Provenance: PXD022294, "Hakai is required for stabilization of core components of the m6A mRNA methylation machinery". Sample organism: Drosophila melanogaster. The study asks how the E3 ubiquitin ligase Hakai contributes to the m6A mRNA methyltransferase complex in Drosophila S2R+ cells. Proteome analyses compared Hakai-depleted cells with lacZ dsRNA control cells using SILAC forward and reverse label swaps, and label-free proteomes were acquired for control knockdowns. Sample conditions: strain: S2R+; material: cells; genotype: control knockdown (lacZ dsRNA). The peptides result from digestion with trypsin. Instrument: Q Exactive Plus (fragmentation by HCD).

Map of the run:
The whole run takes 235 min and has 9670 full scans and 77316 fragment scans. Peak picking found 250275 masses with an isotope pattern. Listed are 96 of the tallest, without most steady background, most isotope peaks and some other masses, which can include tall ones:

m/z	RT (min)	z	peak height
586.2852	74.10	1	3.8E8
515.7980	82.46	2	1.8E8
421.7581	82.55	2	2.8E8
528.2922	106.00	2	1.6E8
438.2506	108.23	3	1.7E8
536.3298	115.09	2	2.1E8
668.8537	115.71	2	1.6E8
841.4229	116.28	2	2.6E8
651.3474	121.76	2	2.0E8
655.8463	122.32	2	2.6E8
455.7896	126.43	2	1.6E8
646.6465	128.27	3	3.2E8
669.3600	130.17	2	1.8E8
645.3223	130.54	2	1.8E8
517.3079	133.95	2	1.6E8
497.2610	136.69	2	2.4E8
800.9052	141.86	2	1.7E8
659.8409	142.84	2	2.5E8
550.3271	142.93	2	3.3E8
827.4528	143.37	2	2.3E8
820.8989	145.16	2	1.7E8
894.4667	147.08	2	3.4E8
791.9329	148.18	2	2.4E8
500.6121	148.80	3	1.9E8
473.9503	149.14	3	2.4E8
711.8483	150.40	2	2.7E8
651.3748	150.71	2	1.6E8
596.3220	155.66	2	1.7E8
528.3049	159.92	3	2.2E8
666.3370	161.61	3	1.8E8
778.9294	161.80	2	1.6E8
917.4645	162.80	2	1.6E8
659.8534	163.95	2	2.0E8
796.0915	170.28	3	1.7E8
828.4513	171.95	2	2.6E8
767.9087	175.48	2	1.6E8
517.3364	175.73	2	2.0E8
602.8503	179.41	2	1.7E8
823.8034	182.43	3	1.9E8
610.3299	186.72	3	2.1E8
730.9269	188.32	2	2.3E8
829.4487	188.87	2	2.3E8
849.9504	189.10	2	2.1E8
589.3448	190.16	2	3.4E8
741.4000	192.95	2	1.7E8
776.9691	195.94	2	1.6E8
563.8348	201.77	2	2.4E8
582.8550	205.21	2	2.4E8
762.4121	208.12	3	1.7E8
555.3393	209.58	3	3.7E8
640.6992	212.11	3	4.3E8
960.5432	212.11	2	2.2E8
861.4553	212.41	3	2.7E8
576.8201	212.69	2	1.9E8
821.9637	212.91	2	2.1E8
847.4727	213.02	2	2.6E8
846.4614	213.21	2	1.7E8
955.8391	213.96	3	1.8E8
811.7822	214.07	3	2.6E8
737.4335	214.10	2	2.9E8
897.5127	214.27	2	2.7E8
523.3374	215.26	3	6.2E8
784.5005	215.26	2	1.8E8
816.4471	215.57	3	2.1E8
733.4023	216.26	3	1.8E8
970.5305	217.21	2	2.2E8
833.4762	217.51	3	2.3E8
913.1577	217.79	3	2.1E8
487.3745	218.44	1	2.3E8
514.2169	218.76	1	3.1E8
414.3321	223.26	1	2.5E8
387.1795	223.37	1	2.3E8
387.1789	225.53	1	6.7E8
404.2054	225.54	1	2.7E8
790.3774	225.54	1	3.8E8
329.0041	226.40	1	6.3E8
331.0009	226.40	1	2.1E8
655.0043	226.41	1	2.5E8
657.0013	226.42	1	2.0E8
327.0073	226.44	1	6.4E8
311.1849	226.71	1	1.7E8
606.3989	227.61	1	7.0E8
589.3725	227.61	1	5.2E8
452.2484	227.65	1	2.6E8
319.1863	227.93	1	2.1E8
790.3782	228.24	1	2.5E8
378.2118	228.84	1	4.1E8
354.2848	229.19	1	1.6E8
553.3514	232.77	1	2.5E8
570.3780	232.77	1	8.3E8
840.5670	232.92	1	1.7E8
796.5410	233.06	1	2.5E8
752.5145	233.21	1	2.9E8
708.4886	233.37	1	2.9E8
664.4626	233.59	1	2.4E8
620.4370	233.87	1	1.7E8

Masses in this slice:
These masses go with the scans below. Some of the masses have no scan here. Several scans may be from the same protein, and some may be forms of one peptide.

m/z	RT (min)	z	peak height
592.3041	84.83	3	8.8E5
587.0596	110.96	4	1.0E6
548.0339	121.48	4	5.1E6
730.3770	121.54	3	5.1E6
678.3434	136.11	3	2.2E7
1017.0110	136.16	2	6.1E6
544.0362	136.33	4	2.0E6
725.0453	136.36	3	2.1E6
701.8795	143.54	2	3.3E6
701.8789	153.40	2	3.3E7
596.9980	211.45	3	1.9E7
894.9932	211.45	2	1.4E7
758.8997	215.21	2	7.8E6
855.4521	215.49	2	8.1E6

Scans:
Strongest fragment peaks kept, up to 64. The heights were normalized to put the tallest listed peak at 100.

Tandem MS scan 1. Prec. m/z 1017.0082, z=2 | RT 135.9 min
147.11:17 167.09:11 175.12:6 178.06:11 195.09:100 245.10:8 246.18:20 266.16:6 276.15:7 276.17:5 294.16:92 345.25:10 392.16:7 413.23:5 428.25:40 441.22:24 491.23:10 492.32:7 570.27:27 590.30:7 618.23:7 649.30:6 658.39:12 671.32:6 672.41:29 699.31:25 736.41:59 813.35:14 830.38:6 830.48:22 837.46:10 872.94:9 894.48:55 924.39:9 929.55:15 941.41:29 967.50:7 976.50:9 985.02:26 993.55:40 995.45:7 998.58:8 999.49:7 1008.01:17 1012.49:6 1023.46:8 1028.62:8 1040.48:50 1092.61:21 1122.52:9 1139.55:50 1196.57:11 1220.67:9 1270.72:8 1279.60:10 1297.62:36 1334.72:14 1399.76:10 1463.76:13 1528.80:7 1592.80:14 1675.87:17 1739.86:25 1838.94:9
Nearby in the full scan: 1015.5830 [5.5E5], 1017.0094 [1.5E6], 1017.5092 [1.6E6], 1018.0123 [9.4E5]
Candidate: GHVFEENQVVGTPM(+15.99)FVVK
Probability: 99%
Protein: Eukaryotic translation elongation factor 2 (eEF2, P13060)
Fragment assignments: 195.09 = b2 | 294.16 = b3 | 736.41 = y6 | 894.48 = y8 | 1040.48 = b9 | 1139.55 = b10 | 993.55 = y9 | 1297.62 = b12 | 672.41 = y6-CH4SO | 941.41 = b8 | 570.27 = b5 | 985.02 = prec-CH4SO^2+ | 699.31 = b6 | 1739.86 = y15 | 441.22 = b4 | 830.48 = y8-CH4SO | 1092.61 = y10 | 246.18 = y2 | 1675.87 = y15-CH4SO | 147.11 = y1 | 1008.01 = prec-H2O^2+ | 929.55 = y9-CH4SO | 813.35 = b7 | 1334.72 = y12 | 1592.80 = y14 | 1463.76 = y13 | 167.09 = a2 | 1196.57 = b11 | 837.46 = y7 | 345.25 = y3 | 491.23 = internal-PM(+15.99)FV | 1399.76 = y13-CH4SO | 1279.60 = b12-H2O | 1220.67 = y11 | 924.39 = b8-NH3 | 1838.94 = y16 | 1122.52 = b10-NH3 | 1023.46 = b9-NH3 | 1270.72 = y12-CH4SO | 1028.62 = y10-CH4SO | 245.10 = internal-PM(+15.99) | 392.16 = internal-PM(+15.99)F | 1528.80 = y14-CH4SO | 276.15 = b3-H2O | 492.32 = y4 | 590.30 = internal-PM(+15.99)FVV | 1012.49 = a9 | 266.16 = a3 | 671.32 = a6 | 413.23 = a4

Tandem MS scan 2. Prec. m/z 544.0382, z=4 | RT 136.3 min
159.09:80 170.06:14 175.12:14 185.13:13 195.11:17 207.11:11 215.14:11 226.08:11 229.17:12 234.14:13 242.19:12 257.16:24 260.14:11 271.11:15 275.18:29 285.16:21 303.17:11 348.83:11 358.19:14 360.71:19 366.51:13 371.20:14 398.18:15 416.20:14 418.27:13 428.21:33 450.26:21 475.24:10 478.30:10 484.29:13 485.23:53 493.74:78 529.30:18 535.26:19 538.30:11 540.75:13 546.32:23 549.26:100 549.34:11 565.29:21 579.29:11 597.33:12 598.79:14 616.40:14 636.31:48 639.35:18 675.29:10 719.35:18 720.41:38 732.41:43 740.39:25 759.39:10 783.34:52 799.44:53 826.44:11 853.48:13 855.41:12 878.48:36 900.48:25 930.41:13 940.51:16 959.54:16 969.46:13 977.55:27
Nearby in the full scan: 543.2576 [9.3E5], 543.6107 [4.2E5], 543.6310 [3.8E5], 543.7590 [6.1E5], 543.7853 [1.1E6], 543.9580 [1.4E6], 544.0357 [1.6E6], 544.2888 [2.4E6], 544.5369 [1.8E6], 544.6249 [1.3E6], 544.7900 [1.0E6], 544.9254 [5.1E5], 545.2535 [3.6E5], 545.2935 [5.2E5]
Candidate: RGHVFEENQVVGTPMFVVK
Probability: 90%
Protein: Eukaryotic translation elongation factor 2 (eEF2, P13060)
Fragment assignments: 549.26 = b9^2+ | 485.23 = b8^2+ | 720.41 = y6 | 878.48 = y8 | 428.21 = b7^2+ | 977.55 = y9 | 450.26 = b4 | 360.71 = y6^2+ | 959.54 = y9-H2O | 598.79 = b10^2+ | 366.51 = b9^3+ | 540.75 = b9-NH3^2+ | 969.46 = b8 | 855.41 = b7 | 597.33 = b5 | 475.24 = internal-PMFV
Probable second peptide in the scan: FSLTSTLYR (2+), giving 175.12 = y1 | 639.35 = y5 | 740.39 = y6 | 853.48 = y7 | 940.51 = y8

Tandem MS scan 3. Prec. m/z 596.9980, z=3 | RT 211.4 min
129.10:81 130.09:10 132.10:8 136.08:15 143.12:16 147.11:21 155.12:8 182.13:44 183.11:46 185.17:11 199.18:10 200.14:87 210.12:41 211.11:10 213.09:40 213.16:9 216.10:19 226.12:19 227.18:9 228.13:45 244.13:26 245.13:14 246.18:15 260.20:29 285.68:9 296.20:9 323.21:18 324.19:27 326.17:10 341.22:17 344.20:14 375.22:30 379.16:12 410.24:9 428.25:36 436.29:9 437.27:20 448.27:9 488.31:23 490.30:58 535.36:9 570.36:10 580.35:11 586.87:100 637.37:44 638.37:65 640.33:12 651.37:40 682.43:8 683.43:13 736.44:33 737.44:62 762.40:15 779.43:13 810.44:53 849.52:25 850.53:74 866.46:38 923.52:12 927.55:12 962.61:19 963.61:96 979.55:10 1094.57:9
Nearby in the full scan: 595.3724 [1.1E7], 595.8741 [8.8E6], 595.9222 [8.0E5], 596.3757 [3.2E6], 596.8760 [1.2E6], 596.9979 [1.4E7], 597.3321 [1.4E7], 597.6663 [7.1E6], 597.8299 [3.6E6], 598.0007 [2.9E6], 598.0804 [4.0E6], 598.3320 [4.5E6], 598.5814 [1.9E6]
Candidate: GLKEGLPDLSQYLDKL
Probability: 99%
Protein: Eukaryotic translation elongation factor 2 (eEF2, P13060)
Fragment assignments: 810.44 = b8 | 651.37 = y5 | 866.46 = y7 | 428.25 = b4 | 375.22 = y3 | 260.20 = y2 | 488.31 = y4 | 143.12 = a2 | 762.40 = y6-NH3 | 136.08 = Imm-Y | 779.43 = y6 | 379.16 = internal-SQY | 923.52 = b9 | 580.35 = b6-H2O | 326.17 = internal-LPD | 979.55 = y8 | 410.24 = b4-H2O | 1094.57 = y9 | 132.10 = y1

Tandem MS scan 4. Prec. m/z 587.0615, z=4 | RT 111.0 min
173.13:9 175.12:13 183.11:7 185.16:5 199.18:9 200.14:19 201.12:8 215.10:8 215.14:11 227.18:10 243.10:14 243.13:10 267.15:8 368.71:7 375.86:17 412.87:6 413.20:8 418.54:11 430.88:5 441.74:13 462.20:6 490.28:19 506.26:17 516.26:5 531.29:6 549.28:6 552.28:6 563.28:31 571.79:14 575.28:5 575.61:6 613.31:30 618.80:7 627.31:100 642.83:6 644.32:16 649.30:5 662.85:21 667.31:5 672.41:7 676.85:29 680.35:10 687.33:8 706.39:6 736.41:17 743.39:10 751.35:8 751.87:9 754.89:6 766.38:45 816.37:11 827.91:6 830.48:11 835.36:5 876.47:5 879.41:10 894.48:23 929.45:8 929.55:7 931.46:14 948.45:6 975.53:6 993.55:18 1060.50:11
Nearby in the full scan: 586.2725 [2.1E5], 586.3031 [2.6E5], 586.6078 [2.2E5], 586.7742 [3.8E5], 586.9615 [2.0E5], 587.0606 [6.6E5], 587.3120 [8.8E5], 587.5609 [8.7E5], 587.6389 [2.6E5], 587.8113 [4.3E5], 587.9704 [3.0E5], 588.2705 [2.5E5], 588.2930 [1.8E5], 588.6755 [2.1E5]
Against scan 1, this peptide measures about 312.22 Da heavier. The peaks in common include scan 1's y6, y8 and y9.
Candidate: RRGHVFEENQVVGTPM(+15.99)FVVK
Probability: 90%
Protein: Eukaryotic translation elongation factor 2 (eEF2, P13060)
Fragment assignments: 627.31 = b10^2+ | 563.28 = b9^2+ | 676.85 = b11^2+ | 894.48 = y8 | 993.55 = y9 | 736.41 = y6 | 506.26 = b8^2+ | 375.86 = b9^3+ | 441.74 = b7^2+ | 418.54 = b10^3+ | 830.48 = y8-CH4SO | 173.13 = y3^2+ | 929.55 = y9-CH4SO | 368.71 = y6^2+ | 672.41 = y6-CH4SO | 618.80 = b10-NH3^2+ | 975.53 = y9-H2O | 754.89 = b13^2+ | 876.47 = y8-H2O

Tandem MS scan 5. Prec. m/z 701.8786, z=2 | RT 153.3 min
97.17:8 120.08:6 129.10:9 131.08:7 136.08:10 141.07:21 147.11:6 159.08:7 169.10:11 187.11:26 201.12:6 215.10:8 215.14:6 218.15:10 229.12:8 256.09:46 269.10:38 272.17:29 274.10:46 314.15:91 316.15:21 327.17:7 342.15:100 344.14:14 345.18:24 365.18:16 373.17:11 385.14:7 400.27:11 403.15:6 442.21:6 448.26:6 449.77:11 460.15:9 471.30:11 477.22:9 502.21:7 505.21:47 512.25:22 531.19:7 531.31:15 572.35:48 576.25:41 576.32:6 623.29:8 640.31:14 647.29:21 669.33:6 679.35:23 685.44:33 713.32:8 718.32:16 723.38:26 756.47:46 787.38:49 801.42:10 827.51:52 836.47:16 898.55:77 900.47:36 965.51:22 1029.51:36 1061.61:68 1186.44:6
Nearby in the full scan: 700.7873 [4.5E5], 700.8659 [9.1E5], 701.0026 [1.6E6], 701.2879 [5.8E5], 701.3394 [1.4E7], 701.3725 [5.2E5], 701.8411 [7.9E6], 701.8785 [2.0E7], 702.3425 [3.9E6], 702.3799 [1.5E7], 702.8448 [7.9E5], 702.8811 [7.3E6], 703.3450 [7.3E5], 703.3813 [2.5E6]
Candidate: C(+125.05)LYAAAITAKPR
Probability: 99%
Protein: Eukaryotic translation elongation factor 2 (eEF2, P13060)
Fragment assignments: 342.15 = b2 | 314.15 = a2 | 898.55 = y9 | 1061.61 = y10 | 827.51 = y8 | 572.35 = y5 | 505.21 = b3 | 756.47 = y7 | 576.25 = b4 | 685.44 = y6 | 272.17 = y2 | 647.29 = b5 | 718.32 = b6 | 531.31 = y10^2+ | 471.30 = y4 | 449.77 = y9^2+ | 400.27 = y3 | 136.08 = Imm-Y | 477.22 = a3 | 215.14 = internal-IT
Probable second peptide in the scan: GTDVELFQFM(+15.99)AK (2+), giving 147.11 = y1 | 159.08 = b2 | 218.15 = y2 | 274.10 = b3 | 365.18 = y3 | 373.17 = b4 | 502.21 = b5 | 512.25 = y4 | 640.31 = y5 | 787.38 = y6 | 900.47 = y7 | 1029.51 = y8

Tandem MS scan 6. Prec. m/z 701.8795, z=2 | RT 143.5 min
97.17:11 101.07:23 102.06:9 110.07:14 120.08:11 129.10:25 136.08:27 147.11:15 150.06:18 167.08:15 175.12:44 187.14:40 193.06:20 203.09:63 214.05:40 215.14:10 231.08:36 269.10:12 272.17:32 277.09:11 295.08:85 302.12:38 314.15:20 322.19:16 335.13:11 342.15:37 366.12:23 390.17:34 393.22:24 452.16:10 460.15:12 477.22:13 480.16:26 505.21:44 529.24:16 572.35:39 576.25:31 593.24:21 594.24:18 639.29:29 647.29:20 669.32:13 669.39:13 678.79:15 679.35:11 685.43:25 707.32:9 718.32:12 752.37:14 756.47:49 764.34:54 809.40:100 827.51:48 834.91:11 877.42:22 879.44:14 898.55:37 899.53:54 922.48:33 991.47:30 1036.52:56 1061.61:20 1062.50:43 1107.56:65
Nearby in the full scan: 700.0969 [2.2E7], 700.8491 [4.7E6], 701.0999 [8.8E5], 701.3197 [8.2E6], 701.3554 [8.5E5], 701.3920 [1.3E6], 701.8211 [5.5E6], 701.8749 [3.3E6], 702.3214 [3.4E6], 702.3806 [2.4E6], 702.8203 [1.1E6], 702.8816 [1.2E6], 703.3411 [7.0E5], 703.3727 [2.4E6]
The same precursor as scan 5, but 10 min earlier. The peaks in common include scan 5's b6, y2, y5, y6, y7, y8, y9 and y10.
Candidate: C(+125.05)LYAAAITAKPR
Probability: 99%
Protein: Eukaryotic translation elongation factor 2 (eEF2, P13060)
Fragment assignments: 756.47 = y7 | 827.51 = y8 | 505.21 = b3 | 175.12 = y1 | 572.35 = y5 | 342.15 = b2 | 898.55 = y9 | 272.17 = y2 | 576.25 = b4 | 136.08 = Imm-Y | 685.43 = y6 | 1061.61 = y10 | 647.29 = b5 | 314.15 = a2 | 477.22 = a3 | 718.32 = b6

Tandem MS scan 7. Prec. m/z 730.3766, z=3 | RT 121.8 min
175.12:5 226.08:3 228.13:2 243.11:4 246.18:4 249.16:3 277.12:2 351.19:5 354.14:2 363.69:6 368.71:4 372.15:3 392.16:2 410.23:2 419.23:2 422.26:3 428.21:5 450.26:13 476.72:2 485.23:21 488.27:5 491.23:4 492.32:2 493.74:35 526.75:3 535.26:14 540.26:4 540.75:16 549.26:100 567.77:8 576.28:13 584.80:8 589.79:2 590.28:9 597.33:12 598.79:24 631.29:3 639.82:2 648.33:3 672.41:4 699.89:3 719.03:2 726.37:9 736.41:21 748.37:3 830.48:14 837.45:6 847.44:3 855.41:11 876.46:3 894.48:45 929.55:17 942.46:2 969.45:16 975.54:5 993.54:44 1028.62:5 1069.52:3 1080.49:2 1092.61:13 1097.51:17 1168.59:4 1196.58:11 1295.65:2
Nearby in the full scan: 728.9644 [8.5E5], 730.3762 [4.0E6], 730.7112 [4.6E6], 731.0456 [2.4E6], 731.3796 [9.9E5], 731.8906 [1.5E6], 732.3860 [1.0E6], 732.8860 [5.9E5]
Against scan 2, the neutral mass is about 15.98 Da heavier. Shared peaks include that scan's b4, b5, b7, b7^2+, b8, b8^2+, b9^2+ and b10^2+. Moved by the same mass, divided by the ion's charge: that scan's y6 to 736.41, y6^2+ to 368.71, y8 to 894.48, y9 to 993.54.
Candidate: RGHVFEENQVVGTPM(+15.99)FVVK
Probability: 99%
Protein: Eukaryotic translation elongation factor 2 (eEF2, P13060)
Fragment assignments: 549.26 = b9^2+ | 894.48 = y8 | 993.54 = y9 | 598.79 = b10^2+ | 485.23 = b8^2+ | 736.41 = y6 | 929.55 = y9-CH4SO | 1097.51 = b9 | 540.75 = b9-NH3^2+ | 969.45 = b8 | 830.48 = y8-CH4SO | 450.26 = b4 | 1092.61 = y10 | 597.33 = b5 | 1196.58 = b10 | 855.41 = b7 | 726.37 = b6 | 590.28 = b10-NH3^2+ | 363.69 = b6^2+ | 837.45 = y7 | 488.27 = y9-H2O^2+ | 428.21 = b7^2+ | 975.54 = y9-H2O | 351.19 = b3 | 1028.62 = y10-CH4SO | 368.71 = y6^2+ | 1168.59 = a10 | 491.23 = internal-PM(+15.99)FV | 243.11 = internal-NQ | 672.41 = y6-CH4SO | 540.26 = b9-H2O^2+ | 246.18 = y2 | 422.26 = a4 | 876.46 = y8-H2O | 648.33 = b11^2+ | 1069.52 = a9 | 372.15 = internal-ENQ | 1295.65 = b11 | 228.13 = internal-QV | 589.79 = b10-H2O^2+ | 1080.49 = b9-NH3 | 492.32 = y4 | 392.16 = internal-PM(+15.99)F | 410.23 = y7-H2O^2+ | 639.82 = b11-NH3^2+ | 476.72 = b8-NH3^2+ | 277.12 = internal-FE | 419.23 = y7^2+ | 354.14 = internal-ENQ-H2O

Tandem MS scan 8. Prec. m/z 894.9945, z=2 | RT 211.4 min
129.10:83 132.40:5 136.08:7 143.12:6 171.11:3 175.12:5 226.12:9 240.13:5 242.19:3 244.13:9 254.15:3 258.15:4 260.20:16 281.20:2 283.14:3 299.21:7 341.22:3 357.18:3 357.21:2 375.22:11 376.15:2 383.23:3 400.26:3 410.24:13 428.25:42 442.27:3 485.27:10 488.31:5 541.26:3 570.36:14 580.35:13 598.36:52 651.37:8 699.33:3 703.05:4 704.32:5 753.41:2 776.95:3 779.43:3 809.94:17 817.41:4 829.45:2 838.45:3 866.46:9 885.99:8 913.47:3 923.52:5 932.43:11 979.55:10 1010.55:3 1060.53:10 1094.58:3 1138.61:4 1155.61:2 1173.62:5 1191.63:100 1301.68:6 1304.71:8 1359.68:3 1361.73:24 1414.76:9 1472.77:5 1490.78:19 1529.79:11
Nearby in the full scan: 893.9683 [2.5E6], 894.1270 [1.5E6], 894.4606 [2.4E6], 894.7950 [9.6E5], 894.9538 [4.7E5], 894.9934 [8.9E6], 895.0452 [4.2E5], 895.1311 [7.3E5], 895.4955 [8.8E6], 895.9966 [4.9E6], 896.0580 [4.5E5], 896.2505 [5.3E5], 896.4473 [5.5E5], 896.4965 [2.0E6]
Same neutral mass as scan 3, at another charge and at about the same time. Recurring here: scan 3's y2, y3, y4, y5, y6, y7, y8 and y9.
Candidate: GLKEGLPDLSQYLDKL
Probability: 99%
Protein: Eukaryotic translation elongation factor 2 (eEF2, P13060)
Fragment assignments: 1191.63 = y10 | 598.36 = b6 | 428.25 = b4 | 1361.73 = y12 | 1490.78 = y13 | 809.94 = y14^2+ | 260.20 = y2 | 570.36 = a6 | 580.35 = b6-H2O | 410.24 = b4-H2O | 1529.79 = b14 | 375.22 = y3 | 979.55 = y8 | 485.27 = b5 | 244.13 = internal-DK | 866.46 = y7 | 1414.76 = b13 | 651.37 = y5 | 885.99 = prec-H2O^2+ | 1304.71 = y11 | 136.08 = Imm-Y | 299.21 = b3 | 143.12 = a2 | 1301.68 = b12 | 488.31 = y4 | 1173.62 = y10-H2O | 704.32 = internal-PDLSQY | 923.52 = b9 | 1472.77 = y13-H2O | 240.13 = internal-KE-H2O | 1138.61 = b11 | 258.15 = internal-KE | 1010.55 = b10 | 400.26 = a4 | 779.43 = y6 | 1094.58 = y9 | 541.26 = internal-PDLSQ | 242.19 = y2-H2O | 171.11 = b2 | 357.21 = y3-H2O | 281.20 = b3-H2O | 829.45 = b15^2+

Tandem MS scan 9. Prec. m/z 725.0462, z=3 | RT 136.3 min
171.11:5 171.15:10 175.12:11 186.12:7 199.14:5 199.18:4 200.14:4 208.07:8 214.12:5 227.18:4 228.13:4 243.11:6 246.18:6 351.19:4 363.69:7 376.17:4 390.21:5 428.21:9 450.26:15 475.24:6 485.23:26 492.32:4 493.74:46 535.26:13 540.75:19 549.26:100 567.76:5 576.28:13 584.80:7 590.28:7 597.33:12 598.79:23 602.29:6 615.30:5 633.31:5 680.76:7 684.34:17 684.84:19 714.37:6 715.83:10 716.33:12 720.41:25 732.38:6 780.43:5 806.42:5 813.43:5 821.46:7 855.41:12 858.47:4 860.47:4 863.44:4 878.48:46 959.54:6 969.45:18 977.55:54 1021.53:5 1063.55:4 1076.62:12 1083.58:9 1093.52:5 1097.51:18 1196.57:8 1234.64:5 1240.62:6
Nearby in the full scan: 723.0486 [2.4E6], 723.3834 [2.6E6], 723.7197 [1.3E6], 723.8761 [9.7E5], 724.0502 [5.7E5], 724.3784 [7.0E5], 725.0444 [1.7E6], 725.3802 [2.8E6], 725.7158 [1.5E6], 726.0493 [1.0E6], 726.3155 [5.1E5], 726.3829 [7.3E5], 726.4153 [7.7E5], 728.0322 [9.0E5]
Same neutral mass as scan 2, in a different charge state and at about the same time. The peaks in common include scan 2's b7^2+, b8, b8^2+, b9^2+, b10^2+, y6, y8 and y9.
Candidate: RGHVFEENQVVGTPMFVVK
Probability: 99%
Protein: Eukaryotic translation elongation factor 2 (eEF2, P13060)
Fragment assignments: 549.26 = b9^2+ | 977.55 = y9 | 878.48 = y8 | 485.23 = b8^2+ | 720.41 = y6 | 598.79 = b10^2+ | 540.75 = b9-NH3^2+ | 1097.51 = b9 | 969.45 = b8 | 450.26 = b4 | 1076.62 = y10 | 597.33 = b5 | 855.41 = b7 | 171.15 = internal-VV-CO | 428.21 = b7^2+ | 1196.57 = b10 | 590.28 = b10-NH3^2+ | 821.46 = y7 | 363.69 = b6^2+ | 475.24 = internal-PMFV | 959.54 = y9-H2O | 243.11 = internal-NQ | 246.18 = y2 | 199.14 = internal-VV | 228.13 = internal-QV | 376.17 = internal-PMF | 860.47 = y8-H2O | 351.19 = b3 | 200.14 = internal-QV-CO | 492.32 = y4

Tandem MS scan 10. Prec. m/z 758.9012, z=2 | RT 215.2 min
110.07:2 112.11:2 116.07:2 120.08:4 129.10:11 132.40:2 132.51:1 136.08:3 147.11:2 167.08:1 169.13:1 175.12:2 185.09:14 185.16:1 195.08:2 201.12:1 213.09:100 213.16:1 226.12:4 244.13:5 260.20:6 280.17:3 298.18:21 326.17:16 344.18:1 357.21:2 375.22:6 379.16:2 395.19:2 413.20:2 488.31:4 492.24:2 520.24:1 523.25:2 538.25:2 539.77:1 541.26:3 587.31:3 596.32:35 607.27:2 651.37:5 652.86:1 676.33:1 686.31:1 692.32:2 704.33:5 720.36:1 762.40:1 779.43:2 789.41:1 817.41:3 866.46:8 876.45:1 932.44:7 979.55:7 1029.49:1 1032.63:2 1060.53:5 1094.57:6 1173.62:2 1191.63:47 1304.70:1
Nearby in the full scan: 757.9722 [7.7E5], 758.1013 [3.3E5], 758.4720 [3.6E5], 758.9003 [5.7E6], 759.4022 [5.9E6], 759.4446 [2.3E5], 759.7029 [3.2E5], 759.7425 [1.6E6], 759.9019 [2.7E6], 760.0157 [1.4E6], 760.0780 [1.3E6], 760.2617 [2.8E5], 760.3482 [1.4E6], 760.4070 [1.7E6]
Against scan 3, the neutral mass is about 272.18 Da lighter. The peaks in common include that scan's y2, y3, y4, y5, y6, y7, y8 and y9. Shifted by that mass: scan 3's b8 to 538.25 (b5 here).
Candidate: (+26.02)-EGLPDLSQYLDKL
Probability: 85%
Close rivals: something unlisted - 15%
Protein: Eukaryotic translation elongation factor 2 (eEF2, P13060)
Fragment assignments: 213.09 = b2 | 1191.63 = y10 | 596.32 = y10^2+ | 298.18 = a3 | 326.17 = b3 | 185.09 = a2 | 866.46 = y7 | 979.55 = y8 | 1094.57 = y9 | 260.20 = y2 | 375.22 = y3 | 244.13 = internal-DK | 651.37 = y5 | 704.33 = internal-PDLSQY | 488.31 = y4 | 136.08 = Imm-Y | 587.31 = y10-H2O^2+ | 541.26 = internal-PDLSQ | 538.25 = b5 | 195.08 = b2-H2O | 1173.62 = y10-H2O | 413.20 = internal-PDLS | 779.43 = y6 | 379.16 = internal-SQY | 357.21 = y3-H2O | 492.24 = internal-LSQY | 201.12 = internal-LS | 1029.49 = b9 | 520.24 = b5-H2O | 720.36 = b7-H2O | 762.40 = y6-NH3 | 652.86 = y11^2+ | 1304.70 = y11

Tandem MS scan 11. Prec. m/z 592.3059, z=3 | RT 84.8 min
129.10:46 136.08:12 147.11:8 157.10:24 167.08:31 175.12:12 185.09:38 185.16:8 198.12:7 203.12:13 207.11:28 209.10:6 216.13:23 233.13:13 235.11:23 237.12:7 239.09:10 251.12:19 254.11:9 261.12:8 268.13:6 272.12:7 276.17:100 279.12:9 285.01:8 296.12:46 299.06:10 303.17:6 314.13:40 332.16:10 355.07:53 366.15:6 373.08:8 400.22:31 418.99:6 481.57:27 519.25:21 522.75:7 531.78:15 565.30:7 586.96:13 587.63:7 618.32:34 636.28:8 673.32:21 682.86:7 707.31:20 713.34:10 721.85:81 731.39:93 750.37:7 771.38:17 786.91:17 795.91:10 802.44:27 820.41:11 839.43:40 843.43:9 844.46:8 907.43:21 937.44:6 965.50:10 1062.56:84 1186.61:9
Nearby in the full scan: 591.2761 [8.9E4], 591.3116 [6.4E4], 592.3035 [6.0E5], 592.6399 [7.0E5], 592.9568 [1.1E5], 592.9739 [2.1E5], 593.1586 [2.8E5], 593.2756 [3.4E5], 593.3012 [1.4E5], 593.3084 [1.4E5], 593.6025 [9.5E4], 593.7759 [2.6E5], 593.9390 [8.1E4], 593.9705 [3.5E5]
Candidate: PSEPSSKPYAIVQDTR
Probability: 99%
Protein: Eukaryotic translation elongation factor 2 (eEF2, P13060)
Fragment assignments: 276.17 = y2 | 1062.56 = y9 | 296.12 = b3-H2O | 839.43 = y15^2+ | 314.13 = b3 | 185.09 = b2 | 618.32 = y5 | 167.08 = b2-H2O | 400.22 = internal-PSSK | 207.11 = internal-YA-CO | 802.44 = y7 | 157.10 = a2 | 235.11 = internal-YA | 216.13 = internal-SK | 519.25 = y4 | 251.12 = y4-H2O^2+ | 786.91 = y14-H2O^2+ | 531.78 = y9^2+ | 233.13 = internal-PY-CO | 136.08 = Imm-Y | 175.12 = y1 | 332.16 = internal-PYA | 795.91 = y14^2+ | 965.50 = y8 | 713.34 = b7 | 254.11 = internal-PSS-H2O | 261.12 = internal-PY | 272.12 = internal-PSS | 750.37 = b14^2+ | 682.86 = y12^2+ | 522.75 = b10^2+ | 198.12 = internal-SK-H2O | 303.17 = internal-SSK

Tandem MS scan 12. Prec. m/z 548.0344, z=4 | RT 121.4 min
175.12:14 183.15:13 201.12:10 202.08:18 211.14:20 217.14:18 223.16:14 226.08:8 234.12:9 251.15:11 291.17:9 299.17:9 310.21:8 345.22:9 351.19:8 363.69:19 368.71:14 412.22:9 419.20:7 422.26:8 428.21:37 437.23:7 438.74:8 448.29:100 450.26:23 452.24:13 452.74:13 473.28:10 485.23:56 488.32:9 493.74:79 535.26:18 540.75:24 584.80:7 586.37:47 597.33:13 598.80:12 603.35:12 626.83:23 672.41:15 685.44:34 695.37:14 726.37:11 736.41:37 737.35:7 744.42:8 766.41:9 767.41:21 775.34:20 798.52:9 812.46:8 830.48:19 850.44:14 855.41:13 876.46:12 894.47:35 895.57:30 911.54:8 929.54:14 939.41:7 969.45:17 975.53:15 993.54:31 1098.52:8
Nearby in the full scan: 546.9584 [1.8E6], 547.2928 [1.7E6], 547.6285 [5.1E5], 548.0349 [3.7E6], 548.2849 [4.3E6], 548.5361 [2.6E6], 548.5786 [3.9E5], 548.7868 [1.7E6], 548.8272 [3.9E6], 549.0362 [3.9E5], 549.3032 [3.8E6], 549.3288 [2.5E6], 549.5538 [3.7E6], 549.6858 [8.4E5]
The same neutral mass as scan 7, at another charge and at about the same time. Shared peaks include that scan's b7^2+, b8, b8^2+, b10^2+, y6, y6^2+, y8 and y9.
Candidate: RGHVFEENQVVGTPM(+15.99)FVVK
Probability: 99%
Protein: Eukaryotic translation elongation factor 2 (eEF2, P13060)
Fragment assignments: 485.23 = b8^2+ | 428.21 = b7^2+ | 736.41 = y6 | 894.47 = y8 | 993.54 = y9 | 540.75 = b9-NH3^2+ | 450.26 = b4 | 830.48 = y8-CH4SO | 363.69 = b6^2+ | 969.45 = b8 | 975.53 = y9-H2O | 672.41 = y6-CH4SO | 929.54 = y9-CH4SO | 368.71 = y6^2+ | 597.33 = b5 | 855.41 = b7 | 876.46 = y8-H2O | 598.80 = b10^2+ | 726.37 = b6 | 299.17 = b5^2+ | 422.26 = a4 | 438.74 = y8-H2O^2+ | 351.19 = b3 | 419.20 = b7-H2O^2+

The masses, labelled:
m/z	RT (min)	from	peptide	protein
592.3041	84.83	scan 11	PSEPSSKPYAIVQDTR	eEF2
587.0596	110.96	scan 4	RRGHVFEENQVVGTPM(+15.99)FVVK	eEF2
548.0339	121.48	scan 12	RGHVFEENQVVGTPM(+15.99)FVVK	eEF2
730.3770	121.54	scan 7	RGHVFEENQVVGTPM(+15.99)FVVK	eEF2
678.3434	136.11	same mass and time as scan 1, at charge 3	GHVFEENQVVGTPM(+15.99)FVVK	eEF2
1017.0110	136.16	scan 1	GHVFEENQVVGTPM(+15.99)FVVK	eEF2
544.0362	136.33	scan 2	RGHVFEENQVVGTPMFVVK	eEF2
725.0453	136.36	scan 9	RGHVFEENQVVGTPMFVVK	eEF2
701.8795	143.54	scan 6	C(+125.05)LYAAAITAKPR	eEF2
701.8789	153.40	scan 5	C(+125.05)LYAAAITAKPR	eEF2
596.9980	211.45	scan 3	GLKEGLPDLSQYLDKL	eEF2
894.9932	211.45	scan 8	GLKEGLPDLSQYLDKL	eEF2
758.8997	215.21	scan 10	(+26.02)-EGLPDLSQYLDKL	eEF2
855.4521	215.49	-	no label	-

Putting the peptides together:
- Scans 1, 2, 3, 4, 5, 6, 7, 8, 9, 10, 11 and 12: 7 peptides of Eukaryotic translation elongation factor 2 (eEF2, P13060). These scans cover residues 714-725, 752-771, 810-825 and 829-844 of its 844 residues.